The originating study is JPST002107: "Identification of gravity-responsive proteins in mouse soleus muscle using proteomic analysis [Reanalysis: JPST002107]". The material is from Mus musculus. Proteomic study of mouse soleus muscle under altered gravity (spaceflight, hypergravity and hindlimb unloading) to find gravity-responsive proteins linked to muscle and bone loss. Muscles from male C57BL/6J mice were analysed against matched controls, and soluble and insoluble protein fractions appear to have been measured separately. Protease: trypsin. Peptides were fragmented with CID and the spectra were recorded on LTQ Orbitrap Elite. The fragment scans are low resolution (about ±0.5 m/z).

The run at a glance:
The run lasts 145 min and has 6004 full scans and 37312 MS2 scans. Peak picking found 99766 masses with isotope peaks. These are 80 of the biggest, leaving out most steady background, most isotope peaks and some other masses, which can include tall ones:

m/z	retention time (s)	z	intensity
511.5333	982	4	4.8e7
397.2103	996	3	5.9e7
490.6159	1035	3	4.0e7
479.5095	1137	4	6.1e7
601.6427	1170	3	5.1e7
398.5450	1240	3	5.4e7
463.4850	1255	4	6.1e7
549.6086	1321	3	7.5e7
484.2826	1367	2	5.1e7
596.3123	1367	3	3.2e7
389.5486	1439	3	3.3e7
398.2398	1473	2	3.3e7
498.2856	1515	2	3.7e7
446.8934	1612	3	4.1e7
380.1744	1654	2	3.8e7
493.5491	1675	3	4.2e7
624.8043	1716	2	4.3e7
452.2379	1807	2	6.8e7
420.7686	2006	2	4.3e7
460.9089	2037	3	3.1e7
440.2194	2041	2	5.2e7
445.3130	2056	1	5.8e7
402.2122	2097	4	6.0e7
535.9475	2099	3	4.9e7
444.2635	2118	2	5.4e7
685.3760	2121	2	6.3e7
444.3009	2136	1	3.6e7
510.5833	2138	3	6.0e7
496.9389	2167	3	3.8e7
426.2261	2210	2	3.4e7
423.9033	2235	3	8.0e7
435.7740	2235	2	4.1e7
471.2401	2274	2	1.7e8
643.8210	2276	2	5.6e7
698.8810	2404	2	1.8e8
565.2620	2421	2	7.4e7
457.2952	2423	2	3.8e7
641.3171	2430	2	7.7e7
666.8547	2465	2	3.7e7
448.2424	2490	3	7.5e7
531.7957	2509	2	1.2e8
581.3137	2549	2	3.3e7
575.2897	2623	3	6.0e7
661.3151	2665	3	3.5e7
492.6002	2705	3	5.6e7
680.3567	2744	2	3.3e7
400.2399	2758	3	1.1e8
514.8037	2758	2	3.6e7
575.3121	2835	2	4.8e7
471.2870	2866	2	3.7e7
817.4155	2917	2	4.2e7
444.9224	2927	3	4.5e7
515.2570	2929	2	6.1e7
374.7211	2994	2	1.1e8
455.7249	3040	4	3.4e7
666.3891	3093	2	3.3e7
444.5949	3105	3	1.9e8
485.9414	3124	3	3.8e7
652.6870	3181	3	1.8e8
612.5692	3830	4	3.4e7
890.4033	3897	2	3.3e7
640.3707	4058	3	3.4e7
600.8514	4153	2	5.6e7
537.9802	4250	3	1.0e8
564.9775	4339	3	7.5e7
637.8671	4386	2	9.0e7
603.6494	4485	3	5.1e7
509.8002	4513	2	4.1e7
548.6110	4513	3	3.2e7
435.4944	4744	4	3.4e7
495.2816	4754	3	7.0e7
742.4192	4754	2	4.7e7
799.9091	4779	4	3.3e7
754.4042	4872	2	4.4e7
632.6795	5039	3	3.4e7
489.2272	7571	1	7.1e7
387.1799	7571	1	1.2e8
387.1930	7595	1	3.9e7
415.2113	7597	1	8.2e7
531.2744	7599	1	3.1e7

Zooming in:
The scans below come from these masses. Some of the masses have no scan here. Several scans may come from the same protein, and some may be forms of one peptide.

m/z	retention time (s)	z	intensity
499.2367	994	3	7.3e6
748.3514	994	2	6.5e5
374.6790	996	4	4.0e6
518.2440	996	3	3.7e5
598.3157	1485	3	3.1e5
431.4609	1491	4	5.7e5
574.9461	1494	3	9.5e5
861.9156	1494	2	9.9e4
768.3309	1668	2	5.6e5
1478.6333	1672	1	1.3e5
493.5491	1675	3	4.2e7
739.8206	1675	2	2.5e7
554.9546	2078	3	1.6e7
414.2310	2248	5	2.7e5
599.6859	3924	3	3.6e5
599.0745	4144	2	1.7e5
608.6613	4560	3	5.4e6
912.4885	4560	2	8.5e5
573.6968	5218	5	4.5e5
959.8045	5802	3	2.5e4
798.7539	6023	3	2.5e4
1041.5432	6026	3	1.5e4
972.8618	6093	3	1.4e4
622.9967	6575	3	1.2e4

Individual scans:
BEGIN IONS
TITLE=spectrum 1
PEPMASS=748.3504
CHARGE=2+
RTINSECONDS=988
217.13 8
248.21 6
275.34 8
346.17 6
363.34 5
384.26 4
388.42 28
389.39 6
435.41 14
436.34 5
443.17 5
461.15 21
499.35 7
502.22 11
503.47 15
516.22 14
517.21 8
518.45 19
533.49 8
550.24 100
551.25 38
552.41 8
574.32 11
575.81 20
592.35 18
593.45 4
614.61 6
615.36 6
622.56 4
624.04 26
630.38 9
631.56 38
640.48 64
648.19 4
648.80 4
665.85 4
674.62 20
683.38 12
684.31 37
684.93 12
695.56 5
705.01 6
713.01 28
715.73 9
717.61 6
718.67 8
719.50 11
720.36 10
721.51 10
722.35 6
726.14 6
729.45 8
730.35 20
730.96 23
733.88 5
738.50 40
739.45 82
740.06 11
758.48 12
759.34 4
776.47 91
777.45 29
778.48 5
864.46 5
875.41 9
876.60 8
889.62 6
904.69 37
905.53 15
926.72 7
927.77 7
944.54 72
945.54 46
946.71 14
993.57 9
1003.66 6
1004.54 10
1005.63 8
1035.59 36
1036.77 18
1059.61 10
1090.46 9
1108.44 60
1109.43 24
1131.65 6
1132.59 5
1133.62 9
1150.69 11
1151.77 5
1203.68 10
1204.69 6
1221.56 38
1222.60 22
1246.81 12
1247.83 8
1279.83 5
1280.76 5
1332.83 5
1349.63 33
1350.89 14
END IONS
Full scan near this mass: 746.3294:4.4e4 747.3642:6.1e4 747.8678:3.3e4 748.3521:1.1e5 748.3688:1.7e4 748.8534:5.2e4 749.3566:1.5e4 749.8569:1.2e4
Candidate sequences:
  SEEDMKGSEDLKK [0.99]
Source protein: Myoglobin (Mb, P04247)
What each peak is: 217.13: b2; 275.34: y2; 346.17: b3; 388.42: y3; 389.39: y3+i; 443.17: b4-H2O; 461.15: b4; 503.47: y4; 518.45: y9^2; 574.32: b5-H2O; 575.81: y10^2; 592.35: b5; 593.45: b5+i; 615.36: y5-NH3; 631.56: y11-H2O^2; 640.48: y11^2; 705.01: y12^2; 719.50: y6; 720.36: b6; 739.45: parent-H2O^2; 758.48: y7-H2O; 776.47: y7; 864.46: b8; 904.69: y8; 905.53: y8+i; 993.57: b9; 1035.59: y9; 1036.77: y9+i; 1090.46: b10-H2O; 1108.44: b10; 1109.43: b10+i; 1133.62: y10-NH3; 1150.69: y10; 1151.77: y10+i; 1221.56: b11; 1222.60: b11+i; 1349.63: b12

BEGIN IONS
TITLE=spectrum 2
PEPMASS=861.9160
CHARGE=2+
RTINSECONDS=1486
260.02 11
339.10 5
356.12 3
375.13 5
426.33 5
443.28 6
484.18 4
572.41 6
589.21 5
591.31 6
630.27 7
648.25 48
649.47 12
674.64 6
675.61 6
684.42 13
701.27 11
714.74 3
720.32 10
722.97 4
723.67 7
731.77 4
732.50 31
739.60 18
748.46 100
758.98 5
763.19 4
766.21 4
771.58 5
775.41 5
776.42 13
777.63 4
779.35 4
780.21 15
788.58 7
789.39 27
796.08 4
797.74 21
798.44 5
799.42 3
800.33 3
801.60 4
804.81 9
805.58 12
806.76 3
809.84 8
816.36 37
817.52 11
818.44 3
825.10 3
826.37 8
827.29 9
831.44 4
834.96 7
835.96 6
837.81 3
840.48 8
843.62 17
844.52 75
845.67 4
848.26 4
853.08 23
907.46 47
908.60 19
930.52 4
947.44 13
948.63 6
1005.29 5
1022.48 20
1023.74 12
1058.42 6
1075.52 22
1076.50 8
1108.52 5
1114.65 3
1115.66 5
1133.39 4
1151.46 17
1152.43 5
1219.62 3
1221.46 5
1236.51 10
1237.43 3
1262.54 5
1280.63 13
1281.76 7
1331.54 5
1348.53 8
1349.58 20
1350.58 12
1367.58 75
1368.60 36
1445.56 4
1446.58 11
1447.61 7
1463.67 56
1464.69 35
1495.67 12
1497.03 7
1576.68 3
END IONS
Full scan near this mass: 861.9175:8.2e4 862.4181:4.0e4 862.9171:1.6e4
Candidate sequences:
  NLKSEEDMKGSEDLK [0.99]
Source protein: Myoglobin (Mb, P04247)
What each peak is: 260.02: y2; 356.12: b3; 375.13: y3; 426.33: b4-NH3; 443.28: b4; 572.41: b5; 591.31: y5; 630.27: y6-H2O; 648.25: y6; 684.42: b6-NH3 or y12^2; 701.27: b6; 732.50: b13^2; 739.60: y13-H2O^2; 748.46: y13^2; 776.42: y7; 798.44: b7-H2O; 804.81: y14^2; 816.36: b7; 817.52: b7+i; 853.08: parent-H2O^2; 907.46: y8; 908.60: y8+i; 947.44: b8; 948.63: b8+i; 1022.48: y9; 1058.42: b9-NH3; 1075.52: b9; 1076.50: b9+i; 1151.46: y10; 1152.43: y10+i; 1219.62: b11; 1262.54: y11-H2O; 1280.63: y11; 1281.76: y11+i; 1331.54: b12-NH3; 1348.53: b12; 1349.58: y12-H2O; 1367.58: y12; 1368.60: y12+i; 1445.56: b13-H2O; 1446.58: b13-NH3; 1447.61: b13-NH3+i; 1463.67: b13; 1464.69: b13+i; 1495.67: y13; 1576.68: b14

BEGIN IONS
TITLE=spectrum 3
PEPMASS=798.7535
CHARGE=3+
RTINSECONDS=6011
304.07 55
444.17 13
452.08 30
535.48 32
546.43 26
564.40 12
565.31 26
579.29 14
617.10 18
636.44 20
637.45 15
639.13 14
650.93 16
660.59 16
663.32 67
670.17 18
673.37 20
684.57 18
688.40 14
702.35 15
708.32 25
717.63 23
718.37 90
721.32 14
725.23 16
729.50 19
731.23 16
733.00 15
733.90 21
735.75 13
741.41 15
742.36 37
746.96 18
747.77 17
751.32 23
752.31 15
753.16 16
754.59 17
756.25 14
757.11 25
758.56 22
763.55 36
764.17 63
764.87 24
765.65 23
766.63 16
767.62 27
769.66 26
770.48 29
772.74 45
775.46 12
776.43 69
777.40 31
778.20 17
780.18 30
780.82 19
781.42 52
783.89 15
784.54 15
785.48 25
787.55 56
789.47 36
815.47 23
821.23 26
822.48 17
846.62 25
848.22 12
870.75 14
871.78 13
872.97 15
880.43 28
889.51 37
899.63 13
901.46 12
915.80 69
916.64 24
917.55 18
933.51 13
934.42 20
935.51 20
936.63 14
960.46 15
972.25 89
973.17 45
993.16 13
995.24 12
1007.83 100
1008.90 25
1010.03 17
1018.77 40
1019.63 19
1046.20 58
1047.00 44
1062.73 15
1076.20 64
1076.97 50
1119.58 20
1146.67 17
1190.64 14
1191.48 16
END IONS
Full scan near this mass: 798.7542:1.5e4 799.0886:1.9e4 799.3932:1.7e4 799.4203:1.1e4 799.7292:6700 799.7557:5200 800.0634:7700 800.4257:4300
Candidate sequences:
  [+57.0215]-VSHALAEGLGVIAC[+57.0215]IGEKLDER [0.50]
  VSH[+57.0215]ALAEGLGVIAC[+57.0215]IGEKLDER [0.15]
Source protein: Triosephosphate isomerase (Tpi1, P17751), if the peptide is right
What each peak is, taking the likeliest candidate: 304.07: y2; 452.08: b4; 546.43: b11^2; 565.31: b5; 718.37: b14^2; 789.47: y6; 815.47: y15^2; 822.48: b8; 915.80: y17^2; 972.25: y18^2; 1007.83: y19^2; 1046.20: b20^2; 1076.20: y20^2; 1119.58: y9 or y21^2; 1190.64: y10

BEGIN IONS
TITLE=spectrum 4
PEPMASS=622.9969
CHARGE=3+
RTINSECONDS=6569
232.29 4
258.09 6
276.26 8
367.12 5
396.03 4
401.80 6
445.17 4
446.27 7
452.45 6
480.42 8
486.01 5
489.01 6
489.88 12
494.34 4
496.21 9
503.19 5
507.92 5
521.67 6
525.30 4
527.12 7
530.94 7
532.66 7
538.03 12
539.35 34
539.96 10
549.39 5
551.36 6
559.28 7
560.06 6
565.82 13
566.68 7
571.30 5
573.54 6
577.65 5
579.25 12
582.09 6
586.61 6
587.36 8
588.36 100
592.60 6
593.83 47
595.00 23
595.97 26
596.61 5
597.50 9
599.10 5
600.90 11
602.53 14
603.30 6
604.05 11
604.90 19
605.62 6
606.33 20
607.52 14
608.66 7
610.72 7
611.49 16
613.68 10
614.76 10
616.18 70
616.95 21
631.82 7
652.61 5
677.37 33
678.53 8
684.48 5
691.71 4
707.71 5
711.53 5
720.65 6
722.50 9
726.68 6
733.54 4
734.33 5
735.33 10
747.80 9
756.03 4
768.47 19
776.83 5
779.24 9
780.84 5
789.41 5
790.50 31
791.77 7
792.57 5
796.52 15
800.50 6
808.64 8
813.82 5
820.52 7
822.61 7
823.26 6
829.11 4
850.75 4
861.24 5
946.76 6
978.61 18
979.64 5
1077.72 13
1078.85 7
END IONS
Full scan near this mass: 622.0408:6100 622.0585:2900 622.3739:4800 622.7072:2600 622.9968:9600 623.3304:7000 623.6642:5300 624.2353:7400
Candidate sequences:
  [+43.0058]-VSHALAEGLGVIAC[+57.0215]IGEK [0.85]
Source protein: Triosephosphate isomerase (Tpi1, P17751)
What each peak is: 276.26: y2; 446.27: y4; 489.88: b10^2; 539.35: b11^2; 551.36: b5; 588.36: y5-H2O; 595.97: b12^2; 606.33: y5; 677.37: y6; 678.53: y6+i; 790.50: y7; 796.52: b16^2; 978.61: b10; 979.64: b10+i; 1077.72: b11; 1078.85: b11+i

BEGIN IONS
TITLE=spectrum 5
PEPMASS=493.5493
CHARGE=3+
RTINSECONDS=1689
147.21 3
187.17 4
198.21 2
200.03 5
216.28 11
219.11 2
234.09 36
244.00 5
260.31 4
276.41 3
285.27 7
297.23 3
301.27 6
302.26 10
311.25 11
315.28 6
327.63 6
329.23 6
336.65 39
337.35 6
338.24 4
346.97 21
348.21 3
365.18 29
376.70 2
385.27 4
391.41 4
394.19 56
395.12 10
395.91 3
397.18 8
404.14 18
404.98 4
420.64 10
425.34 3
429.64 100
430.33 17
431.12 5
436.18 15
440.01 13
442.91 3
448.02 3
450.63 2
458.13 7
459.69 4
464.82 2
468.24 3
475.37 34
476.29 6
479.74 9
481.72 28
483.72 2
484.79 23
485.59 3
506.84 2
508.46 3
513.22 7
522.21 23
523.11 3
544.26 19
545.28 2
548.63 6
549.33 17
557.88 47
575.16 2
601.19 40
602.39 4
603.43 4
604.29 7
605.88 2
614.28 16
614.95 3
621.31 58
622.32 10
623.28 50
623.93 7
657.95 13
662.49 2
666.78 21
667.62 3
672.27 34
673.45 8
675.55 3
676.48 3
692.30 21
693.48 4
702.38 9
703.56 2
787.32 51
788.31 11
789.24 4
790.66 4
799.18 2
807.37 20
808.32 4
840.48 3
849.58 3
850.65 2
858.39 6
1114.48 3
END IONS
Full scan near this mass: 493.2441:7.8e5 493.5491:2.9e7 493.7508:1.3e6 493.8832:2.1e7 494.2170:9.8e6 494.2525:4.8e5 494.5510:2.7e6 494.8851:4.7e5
Candidate sequences:
  HSGDFGADAQGAMSK [0.99]
Source protein: Myoglobin (Mb, P04247)
What each peak is: 147.21: y1; 234.09: y2; 311.25: y6^2; 336.65: b7^2; 346.97: y7^2; 365.18: y3; 394.19: b8^2; 397.18: b4; 404.14: y8^2; 420.64: b9-H2O^2; 429.64: b9^2; 436.18: y4; 440.01: y9^2; 468.24: y10^2; 484.79: b10-H2O^2; 522.21: b11^2; 544.26: b5; 545.28: b5+i; 557.88: b12^2; 601.19: b6; 604.29: y6-NH3; 614.28: b13-H2O^2; 621.31: y6; 622.32: y6+i; 623.28: b13^2; 657.95: b14-H2O^2; 666.78: b14^2; 672.27: b7; 673.45: b7+i; 692.30: y7; 693.48: y7+i; 787.32: b8; 788.31: b8+i; 807.37: y8; 808.32: y8+i; 858.39: b9; 1114.48: b12

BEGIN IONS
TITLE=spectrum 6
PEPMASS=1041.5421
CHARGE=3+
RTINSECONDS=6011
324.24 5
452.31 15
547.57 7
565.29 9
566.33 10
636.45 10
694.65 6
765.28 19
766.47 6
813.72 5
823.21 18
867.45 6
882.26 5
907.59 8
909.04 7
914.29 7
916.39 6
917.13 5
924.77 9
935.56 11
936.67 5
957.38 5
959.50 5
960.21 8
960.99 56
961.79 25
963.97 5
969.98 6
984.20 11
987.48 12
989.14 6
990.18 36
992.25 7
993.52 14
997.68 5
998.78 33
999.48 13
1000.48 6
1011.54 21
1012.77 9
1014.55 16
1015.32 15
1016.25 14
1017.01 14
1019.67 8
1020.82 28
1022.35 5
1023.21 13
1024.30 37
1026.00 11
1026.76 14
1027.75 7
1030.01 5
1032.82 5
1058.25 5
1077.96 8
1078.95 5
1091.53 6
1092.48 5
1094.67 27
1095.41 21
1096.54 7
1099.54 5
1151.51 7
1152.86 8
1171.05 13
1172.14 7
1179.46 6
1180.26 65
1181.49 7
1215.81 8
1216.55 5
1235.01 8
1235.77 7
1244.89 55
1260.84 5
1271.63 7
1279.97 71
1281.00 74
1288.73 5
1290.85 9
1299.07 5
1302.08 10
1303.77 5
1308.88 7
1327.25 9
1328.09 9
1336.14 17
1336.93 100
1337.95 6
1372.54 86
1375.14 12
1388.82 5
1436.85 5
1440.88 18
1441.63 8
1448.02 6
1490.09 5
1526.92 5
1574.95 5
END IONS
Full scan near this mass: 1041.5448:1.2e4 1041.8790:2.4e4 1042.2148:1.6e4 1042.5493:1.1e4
Candidate sequences:
  [+57.0215]-VSHALAEGLGVIAC[+57.0215]IGEKLDEREAGITEK [0.40]
  VSH[+57.0215]ALAEGLGVIAC[+57.0215]IGEKLDEREAGITEK [0.25]
Source protein: Triosephosphate isomerase (Tpi1, P17751), if the peptide is right
What each peak is, taking the likeliest candidate: 452.31: b4; 565.29: b5; 636.45: b6; 765.28: b7; 766.47: b7+i; 924.77: y16^2; 935.56: b9; 936.67: b9+i; 960.21: y17^2; 960.99: y27^3; 1014.55: y9-H2O; 1091.53: b11; 1092.48: b11+i; 1094.67: y20^2; 1260.84: y11; 1279.97: y24^2; 1288.73: b24^2; 1327.25: y25-H2O^2; 1336.14: y25^2; 1388.82: y12; 1574.95: y14

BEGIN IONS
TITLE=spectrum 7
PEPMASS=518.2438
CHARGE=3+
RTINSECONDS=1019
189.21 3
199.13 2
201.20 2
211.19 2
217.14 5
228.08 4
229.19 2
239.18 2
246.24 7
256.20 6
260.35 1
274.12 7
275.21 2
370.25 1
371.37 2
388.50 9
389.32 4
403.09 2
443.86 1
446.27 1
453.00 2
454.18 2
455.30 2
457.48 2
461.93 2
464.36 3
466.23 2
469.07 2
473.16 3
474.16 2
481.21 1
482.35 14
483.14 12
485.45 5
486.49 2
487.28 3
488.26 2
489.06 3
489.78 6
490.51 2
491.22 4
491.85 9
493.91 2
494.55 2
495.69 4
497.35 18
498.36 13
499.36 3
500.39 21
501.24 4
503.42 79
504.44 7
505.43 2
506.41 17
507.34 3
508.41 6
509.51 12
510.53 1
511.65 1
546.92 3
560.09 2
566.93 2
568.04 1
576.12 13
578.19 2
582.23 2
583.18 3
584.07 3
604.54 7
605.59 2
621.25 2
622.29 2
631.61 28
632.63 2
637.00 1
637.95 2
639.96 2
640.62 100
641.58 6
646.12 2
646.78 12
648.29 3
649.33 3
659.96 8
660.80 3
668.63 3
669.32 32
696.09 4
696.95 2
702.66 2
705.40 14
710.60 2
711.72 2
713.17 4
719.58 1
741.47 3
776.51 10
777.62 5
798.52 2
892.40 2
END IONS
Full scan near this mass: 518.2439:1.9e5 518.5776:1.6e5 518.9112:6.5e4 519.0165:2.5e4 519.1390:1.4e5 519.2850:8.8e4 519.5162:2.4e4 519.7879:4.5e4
Candidate sequences:
  [+57.0215]-SEEDMKGSEDLKK [0.45]
  SE[+57.0215]EDMKGSEDLKK [0.20]
Source protein: Myoglobin (Mb, P04247), if the peptide is right
What each peak is, taking the likeliest candidate: 246.24: a2; 256.20: b2-H2O; 274.12: b2; 388.50: y3; 403.09: b3; 500.39: b4-H2O; 501.24: b4-H2O+i; 503.42: y4; 504.44: y4+i; 509.51: y9-H2O^2; 576.12: y10^2; 640.62: y11^2; 649.33: b5; 776.51: y7; 777.62: y7+i

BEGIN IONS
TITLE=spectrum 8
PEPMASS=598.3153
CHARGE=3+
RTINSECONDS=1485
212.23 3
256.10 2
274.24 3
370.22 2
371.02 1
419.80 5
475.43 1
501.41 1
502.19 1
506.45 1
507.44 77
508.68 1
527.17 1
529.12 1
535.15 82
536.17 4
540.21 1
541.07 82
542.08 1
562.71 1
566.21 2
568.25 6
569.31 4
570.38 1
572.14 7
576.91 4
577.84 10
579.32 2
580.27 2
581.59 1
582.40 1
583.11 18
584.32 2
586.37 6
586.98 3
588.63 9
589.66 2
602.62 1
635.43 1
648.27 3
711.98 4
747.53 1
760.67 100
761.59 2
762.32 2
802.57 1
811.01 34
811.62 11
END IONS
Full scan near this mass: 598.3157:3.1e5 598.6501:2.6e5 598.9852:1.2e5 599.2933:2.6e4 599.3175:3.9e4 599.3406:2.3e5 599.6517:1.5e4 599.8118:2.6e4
Candidate sequences:
  TATPQQAQEVHEK[+57.0215]LR [0.40]
  TATPQQAQEVHE[+57.0215]KLR [0.20]
  TATPQQAQEVH[+57.0215]EKLR [0.10]
Source protein: Triosephosphate isomerase (Tpi1, P17751), if the peptide is right
What each peak is, taking the likeliest candidate: 256.10: b3-H2O; 274.24: b3; 419.80: y6^2; 507.44: y12^3; 541.07: y13^3; 711.98: y11^2; 760.67: y12^2; 811.01: y13^2

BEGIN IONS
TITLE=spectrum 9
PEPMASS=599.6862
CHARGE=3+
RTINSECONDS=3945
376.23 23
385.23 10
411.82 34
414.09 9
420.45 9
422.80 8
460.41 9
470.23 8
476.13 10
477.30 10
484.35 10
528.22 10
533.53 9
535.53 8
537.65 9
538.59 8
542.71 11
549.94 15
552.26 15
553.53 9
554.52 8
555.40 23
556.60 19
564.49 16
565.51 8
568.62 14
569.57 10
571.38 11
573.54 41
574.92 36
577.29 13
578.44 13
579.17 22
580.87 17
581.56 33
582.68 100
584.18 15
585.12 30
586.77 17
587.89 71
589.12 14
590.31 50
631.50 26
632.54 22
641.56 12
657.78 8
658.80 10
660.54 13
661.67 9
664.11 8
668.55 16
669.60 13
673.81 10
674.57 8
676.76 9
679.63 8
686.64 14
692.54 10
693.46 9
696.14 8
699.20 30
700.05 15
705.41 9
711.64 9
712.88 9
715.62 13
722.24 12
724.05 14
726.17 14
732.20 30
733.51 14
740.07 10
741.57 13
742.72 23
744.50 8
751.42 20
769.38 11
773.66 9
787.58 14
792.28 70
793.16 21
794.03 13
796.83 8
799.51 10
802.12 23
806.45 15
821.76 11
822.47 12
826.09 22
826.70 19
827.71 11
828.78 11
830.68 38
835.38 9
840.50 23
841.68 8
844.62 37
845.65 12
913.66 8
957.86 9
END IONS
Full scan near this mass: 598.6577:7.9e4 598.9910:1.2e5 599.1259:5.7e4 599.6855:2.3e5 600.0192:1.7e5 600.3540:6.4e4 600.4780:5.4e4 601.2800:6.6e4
Candidate sequences:
  HGC[+57.0215]TVLTALGTILKK[+57.0215]K [0.70]
  HGC[+57.0215]TVLTALGTILK[+57.0215]KK [0.15]
Source protein: Myoglobin (Mb, P04247)
What each peak is, taking the likeliest candidate: 411.82: b8-H2O^2; 460.41: y3; 470.23: y8-H2O^2; 573.54: y4; 668.55: b6 or y5-H2O; 686.64: y5; 722.24: y13^2; 733.51: b14^2; 769.38: b7; 787.58: y6; 802.12: y14^2; 826.09: b15^2; 830.68: y15^2; 840.50: b8; 841.68: b8+i; 844.62: y7; 845.65: y7+i; 957.86: y8

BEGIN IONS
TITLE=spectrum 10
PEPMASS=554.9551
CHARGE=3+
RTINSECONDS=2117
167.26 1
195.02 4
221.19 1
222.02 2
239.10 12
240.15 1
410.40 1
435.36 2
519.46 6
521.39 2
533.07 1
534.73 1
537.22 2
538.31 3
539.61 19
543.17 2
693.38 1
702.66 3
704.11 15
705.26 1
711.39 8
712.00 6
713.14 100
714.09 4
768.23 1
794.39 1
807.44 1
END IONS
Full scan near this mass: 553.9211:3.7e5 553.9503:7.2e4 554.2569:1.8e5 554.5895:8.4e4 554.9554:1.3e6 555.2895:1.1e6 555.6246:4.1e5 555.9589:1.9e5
Candidate sequences:
  THPETLDK[+57.0215]FDKFK [0.25]
  THPETLDKFDK[+57.0215]FK [0.10]
Source protein: Myoglobin (Mb, P04247), if the peptide is right
What each peak is, taking the likeliest candidate: 239.10: b2; 435.36: y6^2; 519.46: y4-H2O; 521.39: y12^3; 537.22: y4; 538.31: a5; 704.11: y11-H2O^2; 713.14: y11^2; 794.39: b7

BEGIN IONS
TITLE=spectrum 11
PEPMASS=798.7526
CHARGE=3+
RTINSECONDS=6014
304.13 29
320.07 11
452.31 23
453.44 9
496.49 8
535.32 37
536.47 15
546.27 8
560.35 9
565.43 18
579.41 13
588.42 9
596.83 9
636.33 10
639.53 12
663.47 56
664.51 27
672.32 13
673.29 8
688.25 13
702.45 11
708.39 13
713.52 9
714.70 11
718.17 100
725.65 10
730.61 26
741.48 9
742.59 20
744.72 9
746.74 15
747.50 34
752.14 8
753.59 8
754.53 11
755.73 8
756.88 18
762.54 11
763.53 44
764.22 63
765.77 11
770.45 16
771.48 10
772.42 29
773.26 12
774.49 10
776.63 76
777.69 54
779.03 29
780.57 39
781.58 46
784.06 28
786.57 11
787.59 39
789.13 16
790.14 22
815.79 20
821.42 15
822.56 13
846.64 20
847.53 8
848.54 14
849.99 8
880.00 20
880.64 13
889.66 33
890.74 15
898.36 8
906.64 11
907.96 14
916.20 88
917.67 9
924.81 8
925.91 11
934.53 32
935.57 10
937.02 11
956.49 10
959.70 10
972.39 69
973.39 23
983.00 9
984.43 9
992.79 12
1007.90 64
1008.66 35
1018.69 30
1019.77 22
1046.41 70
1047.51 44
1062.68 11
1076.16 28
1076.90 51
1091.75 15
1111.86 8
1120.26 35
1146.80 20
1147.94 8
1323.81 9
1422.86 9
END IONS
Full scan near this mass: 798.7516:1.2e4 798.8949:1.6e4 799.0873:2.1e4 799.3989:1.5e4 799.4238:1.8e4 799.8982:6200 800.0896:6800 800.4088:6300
Candidate sequences:
  [+57.0215]-VSHALAEGLGVIAC[+57.0215]IGEKLDER [0.50]
  VSH[+57.0215]ALAEGLGVIAC[+57.0215]IGEKLDER [0.20]
Source protein: Triosephosphate isomerase (Tpi1, P17751), if the peptide is right
What each peak is, taking the likeliest candidate: 304.13: y2; 452.31: b4; 453.44: b4+i; 546.27: b11^2; 565.43: b5; 636.33: b6; 718.17: b14^2 or y20^3; 730.61: y13^2; 772.42: y6-NH3; 773.26: y6-NH3+i; 815.79: y15^2; 880.00: y16^2; 959.70: y8; 972.39: y18^2; 1007.90: y19^2; 1046.41: b20^2; 1076.16: y20^2; 1091.75: b11

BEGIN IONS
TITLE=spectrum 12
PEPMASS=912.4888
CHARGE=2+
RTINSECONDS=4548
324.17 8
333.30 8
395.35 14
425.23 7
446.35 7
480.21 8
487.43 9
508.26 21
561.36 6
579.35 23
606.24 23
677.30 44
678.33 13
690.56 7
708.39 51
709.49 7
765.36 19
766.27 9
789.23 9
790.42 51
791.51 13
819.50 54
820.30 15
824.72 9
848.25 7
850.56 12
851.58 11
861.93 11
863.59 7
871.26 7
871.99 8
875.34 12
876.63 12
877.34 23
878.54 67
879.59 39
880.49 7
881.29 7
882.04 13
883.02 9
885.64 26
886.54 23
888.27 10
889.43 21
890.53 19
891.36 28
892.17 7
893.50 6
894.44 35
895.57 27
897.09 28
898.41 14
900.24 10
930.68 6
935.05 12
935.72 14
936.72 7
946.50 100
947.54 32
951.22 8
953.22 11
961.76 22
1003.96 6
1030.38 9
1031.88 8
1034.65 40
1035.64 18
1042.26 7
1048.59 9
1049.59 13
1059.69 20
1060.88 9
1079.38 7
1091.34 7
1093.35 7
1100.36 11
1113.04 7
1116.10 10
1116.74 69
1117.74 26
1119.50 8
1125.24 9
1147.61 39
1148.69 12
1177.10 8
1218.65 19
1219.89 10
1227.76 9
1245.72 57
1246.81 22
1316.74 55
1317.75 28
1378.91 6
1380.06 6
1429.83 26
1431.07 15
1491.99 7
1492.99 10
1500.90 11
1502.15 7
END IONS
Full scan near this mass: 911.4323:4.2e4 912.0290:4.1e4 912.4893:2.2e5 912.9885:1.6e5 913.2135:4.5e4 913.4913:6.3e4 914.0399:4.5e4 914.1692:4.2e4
Compared with scan 4, the neutral mass is about 43.01 Da lighter. The peaks in common include scan 4's y4, y5, y6 and y7. Moved by the same mass: scan 4's b5 to 508.26, b11 to 1034.65.
Candidate sequences:
  VSHALAEGLGVIAC[+57.0215]IGEK [0.99]
Source protein: Triosephosphate isomerase (Tpi1, P17751)
What each peak is: 324.17: b3; 333.30: y3; 395.35: b4; 446.35: y4; 508.26: b5; 561.36: b6-H2O; 579.35: b6; 606.24: y5; 677.30: y6; 678.33: y6+i; 708.39: b7; 709.49: b7+i; 765.36: b8; 766.27: b8+i; 790.42: y7; 791.51: y7+i; 819.50: y16^2; 878.54: b9; 879.59: b9+i; 889.43: y8; 946.50: y9; 947.54: y9+i; 1034.65: b11; 1035.64: b11+i; 1059.69: y10; 1060.88: y10+i; 1116.74: y11; 1117.74: y11+i; 1147.61: b12; 1148.69: b12+i; 1218.65: b13; 1245.72: y12; 1246.81: y12+i; 1316.74: y13; 1317.75: y13+i; 1378.91: b14; 1380.06: b14+i; 1429.83: y14; 1491.99: b15; 1500.90: y15

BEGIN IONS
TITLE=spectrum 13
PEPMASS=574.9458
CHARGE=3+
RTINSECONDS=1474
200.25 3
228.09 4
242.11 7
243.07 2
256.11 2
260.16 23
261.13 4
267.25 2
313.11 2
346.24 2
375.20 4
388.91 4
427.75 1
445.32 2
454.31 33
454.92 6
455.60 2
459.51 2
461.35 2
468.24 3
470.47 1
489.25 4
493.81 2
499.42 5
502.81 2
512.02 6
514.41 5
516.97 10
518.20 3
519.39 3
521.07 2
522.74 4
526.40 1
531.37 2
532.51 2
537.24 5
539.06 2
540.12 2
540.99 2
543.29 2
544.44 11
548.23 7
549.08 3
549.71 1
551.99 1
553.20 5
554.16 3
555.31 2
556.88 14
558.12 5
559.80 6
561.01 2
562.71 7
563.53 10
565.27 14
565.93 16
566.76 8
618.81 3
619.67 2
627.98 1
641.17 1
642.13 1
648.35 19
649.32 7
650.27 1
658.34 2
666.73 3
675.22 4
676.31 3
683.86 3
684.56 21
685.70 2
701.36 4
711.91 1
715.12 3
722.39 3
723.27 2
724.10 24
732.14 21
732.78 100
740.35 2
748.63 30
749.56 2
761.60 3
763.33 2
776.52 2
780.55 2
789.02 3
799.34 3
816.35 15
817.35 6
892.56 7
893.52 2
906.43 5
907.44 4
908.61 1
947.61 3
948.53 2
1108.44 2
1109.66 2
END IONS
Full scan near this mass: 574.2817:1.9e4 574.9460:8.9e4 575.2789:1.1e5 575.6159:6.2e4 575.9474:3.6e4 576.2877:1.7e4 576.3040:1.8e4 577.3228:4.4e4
The same neutral mass as scan 2, at another charge and at about the same time. Shared peaks include that scan's b6, b7, b13^2, y2, y3, y6 and y13^2.
Candidate sequences:
  NLKSEEDMKGSEDLK [0.99]
Source protein: Myoglobin (Mb, P04247)
What each peak is: 228.09: b2; 260.16: y2; 375.20: y3; 388.91: y7^2; 454.31: y8^2; 544.44: a5; 648.35: y6; 649.32: y6+i; 684.56: y12^2; 701.36: b6; 724.10: b13-NH3^2; 732.78: b13^2; 748.63: y13^2; 789.02: b14^2; 816.35: b7; 817.35: b7+i

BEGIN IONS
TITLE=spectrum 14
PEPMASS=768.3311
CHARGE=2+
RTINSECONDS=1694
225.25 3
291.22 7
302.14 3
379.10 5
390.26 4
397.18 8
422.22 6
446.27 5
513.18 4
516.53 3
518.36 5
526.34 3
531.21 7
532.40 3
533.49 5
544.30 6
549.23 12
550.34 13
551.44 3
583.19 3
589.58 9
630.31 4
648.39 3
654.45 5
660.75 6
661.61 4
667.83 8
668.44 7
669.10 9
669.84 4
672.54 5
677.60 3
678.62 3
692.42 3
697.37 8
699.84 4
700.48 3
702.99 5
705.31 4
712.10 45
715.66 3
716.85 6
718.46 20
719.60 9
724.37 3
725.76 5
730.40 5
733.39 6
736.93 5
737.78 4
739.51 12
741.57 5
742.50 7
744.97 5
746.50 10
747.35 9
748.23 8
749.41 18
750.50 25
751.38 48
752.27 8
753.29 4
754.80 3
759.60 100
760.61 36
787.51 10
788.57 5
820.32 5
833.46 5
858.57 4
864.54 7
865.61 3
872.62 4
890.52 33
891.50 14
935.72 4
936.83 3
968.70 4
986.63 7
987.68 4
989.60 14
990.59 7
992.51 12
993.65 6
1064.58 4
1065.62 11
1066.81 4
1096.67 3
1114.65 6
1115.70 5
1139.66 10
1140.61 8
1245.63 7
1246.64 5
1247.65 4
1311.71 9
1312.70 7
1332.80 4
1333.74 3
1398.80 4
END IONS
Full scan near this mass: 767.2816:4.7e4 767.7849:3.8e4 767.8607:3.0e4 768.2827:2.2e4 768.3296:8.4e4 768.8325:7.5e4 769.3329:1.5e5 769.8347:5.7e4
Candidate sequences: unknown

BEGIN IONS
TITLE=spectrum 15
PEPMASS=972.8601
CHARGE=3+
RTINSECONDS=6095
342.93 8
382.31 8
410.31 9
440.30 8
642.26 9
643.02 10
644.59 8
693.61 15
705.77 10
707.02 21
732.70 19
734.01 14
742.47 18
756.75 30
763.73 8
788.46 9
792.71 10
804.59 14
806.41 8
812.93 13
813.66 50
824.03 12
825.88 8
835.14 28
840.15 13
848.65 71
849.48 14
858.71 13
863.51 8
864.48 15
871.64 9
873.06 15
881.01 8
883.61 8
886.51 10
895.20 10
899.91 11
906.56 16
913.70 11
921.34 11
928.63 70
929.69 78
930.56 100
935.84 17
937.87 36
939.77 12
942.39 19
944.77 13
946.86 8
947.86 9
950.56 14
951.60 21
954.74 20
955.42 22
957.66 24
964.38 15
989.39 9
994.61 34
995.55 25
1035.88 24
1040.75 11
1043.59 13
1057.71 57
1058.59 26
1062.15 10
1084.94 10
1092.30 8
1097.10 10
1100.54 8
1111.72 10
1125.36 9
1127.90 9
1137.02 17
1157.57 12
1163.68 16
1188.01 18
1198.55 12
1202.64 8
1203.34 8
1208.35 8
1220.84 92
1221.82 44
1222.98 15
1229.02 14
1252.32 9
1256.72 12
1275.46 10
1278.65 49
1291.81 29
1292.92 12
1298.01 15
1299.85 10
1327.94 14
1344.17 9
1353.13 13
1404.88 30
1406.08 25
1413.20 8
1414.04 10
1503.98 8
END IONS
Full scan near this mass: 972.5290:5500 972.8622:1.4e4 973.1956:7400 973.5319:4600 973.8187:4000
Candidate sequences:
  VIADNVKDWSK[+58.0055]VVLAYEPVWAIGTGK [0.35]
  VIADNVK[+58.0055]DWSKVVLAYEPVWAIGTGK [0.30]
Source protein: Triosephosphate isomerase (Tpi1, P17751), if the peptide is right
What each peak is, taking the likeliest candidate: 382.31: b4-NH3; 813.66: b14^2; 895.20: y16^2; 928.63: y9; 929.69: y17-H2O^2; 930.56: b16^2; 1043.59: b18^2; 1057.71: y10; 1058.59: y10+i; 1220.84: y11; 1278.65: b22^2; 1291.81: y12; 1292.92: y12+i; 1404.88: y13; 1503.98: y14

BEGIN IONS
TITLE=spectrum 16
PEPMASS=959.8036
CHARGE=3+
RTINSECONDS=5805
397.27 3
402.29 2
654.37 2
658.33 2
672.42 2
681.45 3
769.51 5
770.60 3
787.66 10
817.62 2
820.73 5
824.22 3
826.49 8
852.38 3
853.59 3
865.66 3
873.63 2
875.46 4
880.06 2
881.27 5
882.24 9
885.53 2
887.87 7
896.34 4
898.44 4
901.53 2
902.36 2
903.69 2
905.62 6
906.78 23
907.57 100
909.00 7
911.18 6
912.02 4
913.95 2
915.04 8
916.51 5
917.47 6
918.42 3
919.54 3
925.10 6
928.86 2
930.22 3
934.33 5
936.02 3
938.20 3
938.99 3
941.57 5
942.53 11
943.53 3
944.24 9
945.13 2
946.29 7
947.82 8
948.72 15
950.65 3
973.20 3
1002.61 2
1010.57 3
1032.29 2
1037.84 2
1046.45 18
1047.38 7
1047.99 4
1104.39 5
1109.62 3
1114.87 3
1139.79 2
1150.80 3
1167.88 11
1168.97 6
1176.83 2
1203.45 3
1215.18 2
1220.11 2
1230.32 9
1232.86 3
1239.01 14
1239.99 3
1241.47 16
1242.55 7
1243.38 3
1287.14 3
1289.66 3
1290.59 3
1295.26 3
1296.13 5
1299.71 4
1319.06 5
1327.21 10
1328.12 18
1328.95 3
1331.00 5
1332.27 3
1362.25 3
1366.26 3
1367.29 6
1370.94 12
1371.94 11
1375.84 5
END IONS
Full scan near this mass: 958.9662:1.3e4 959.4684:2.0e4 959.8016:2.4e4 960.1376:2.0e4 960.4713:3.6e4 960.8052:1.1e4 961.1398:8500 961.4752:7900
Candidate sequences:
  HSGDFGADAQGAMSK[+57.0215]ALELFRNDIAAK [0.40]
  HSGDFGADAQGAM[+57.0215]SKALELFRNDIAAK [0.25]
Source protein: Myoglobin (Mb, P04247), if the peptide is right
What each peak is, taking the likeliest candidate: 397.27: b4; 672.42: b7; 787.66: y7; 1046.45: y19^2 or b20^2; 1167.88: y22^2; 1176.83: y10; 1239.01: b23^2; 1241.47: y23^2; 1327.21: y25^2; 1370.94: y26^2

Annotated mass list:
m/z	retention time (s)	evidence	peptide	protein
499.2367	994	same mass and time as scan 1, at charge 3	SEEDMKGSEDLKK	Mb
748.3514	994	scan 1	SEEDMKGSEDLKK	Mb
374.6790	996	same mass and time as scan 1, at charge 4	SEEDMKGSEDLKK	Mb
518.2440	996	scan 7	[+57.0215]-SEEDMKGSEDLKK (only a guess)	Mb, if the peptide is right
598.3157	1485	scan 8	TATPQQAQEVHEK[+57.0215]LR (only a guess)	Tpi1, if the peptide is right
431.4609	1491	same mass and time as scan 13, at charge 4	NLKSEEDMKGSEDLK	Mb
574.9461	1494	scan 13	NLKSEEDMKGSEDLK	Mb
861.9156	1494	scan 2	NLKSEEDMKGSEDLK	Mb
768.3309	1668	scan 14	no label	-
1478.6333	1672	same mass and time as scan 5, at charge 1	HSGDFGADAQGAMSK	Mb
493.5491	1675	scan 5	HSGDFGADAQGAMSK	Mb
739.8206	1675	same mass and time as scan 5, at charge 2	HSGDFGADAQGAMSK	Mb
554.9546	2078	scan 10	THPETLDK[+57.0215]FDKFK (only a guess)	Mb, if the peptide is right
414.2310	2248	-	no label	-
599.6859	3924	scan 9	HGC[+57.0215]TVLTALGTILKK[+57.0215]K (site uncertain)	Mb
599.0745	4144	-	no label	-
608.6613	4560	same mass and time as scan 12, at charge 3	VSHALAEGLGVIAC[+57.0215]IGEK	Tpi1
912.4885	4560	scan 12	VSHALAEGLGVIAC[+57.0215]IGEK	Tpi1
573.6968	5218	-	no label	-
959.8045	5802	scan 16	HSGDFGADAQGAMSK[+57.0215]ALELFRNDIAAK (only a guess)	Mb, if the peptide is right
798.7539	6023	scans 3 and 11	[+57.0215]-VSHALAEGLGVIAC[+57.0215]IGEKLDER (uncertain)	Tpi1, if the peptide is right
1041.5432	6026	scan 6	[+57.0215]-VSHALAEGLGVIAC[+57.0215]IGEKLDEREAGITEK (only a guess)	Tpi1, if the peptide is right
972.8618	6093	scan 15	VIADNVKDWSK[+58.0055]VVLAYEPVWAIGTGK (only a guess)	Tpi1, if the peptide is right
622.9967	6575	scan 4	[+43.0058]-VSHALAEGLGVIAC[+57.0215]IGEK	Tpi1

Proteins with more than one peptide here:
- Scans 1, 2, 5, 9 and 13: 4 peptides of Myoglobin (Mb, P04247). These scans cover residues 49-80 and 120-134 of its 154 residues. Scans 7, 10 and 16 may belong here too.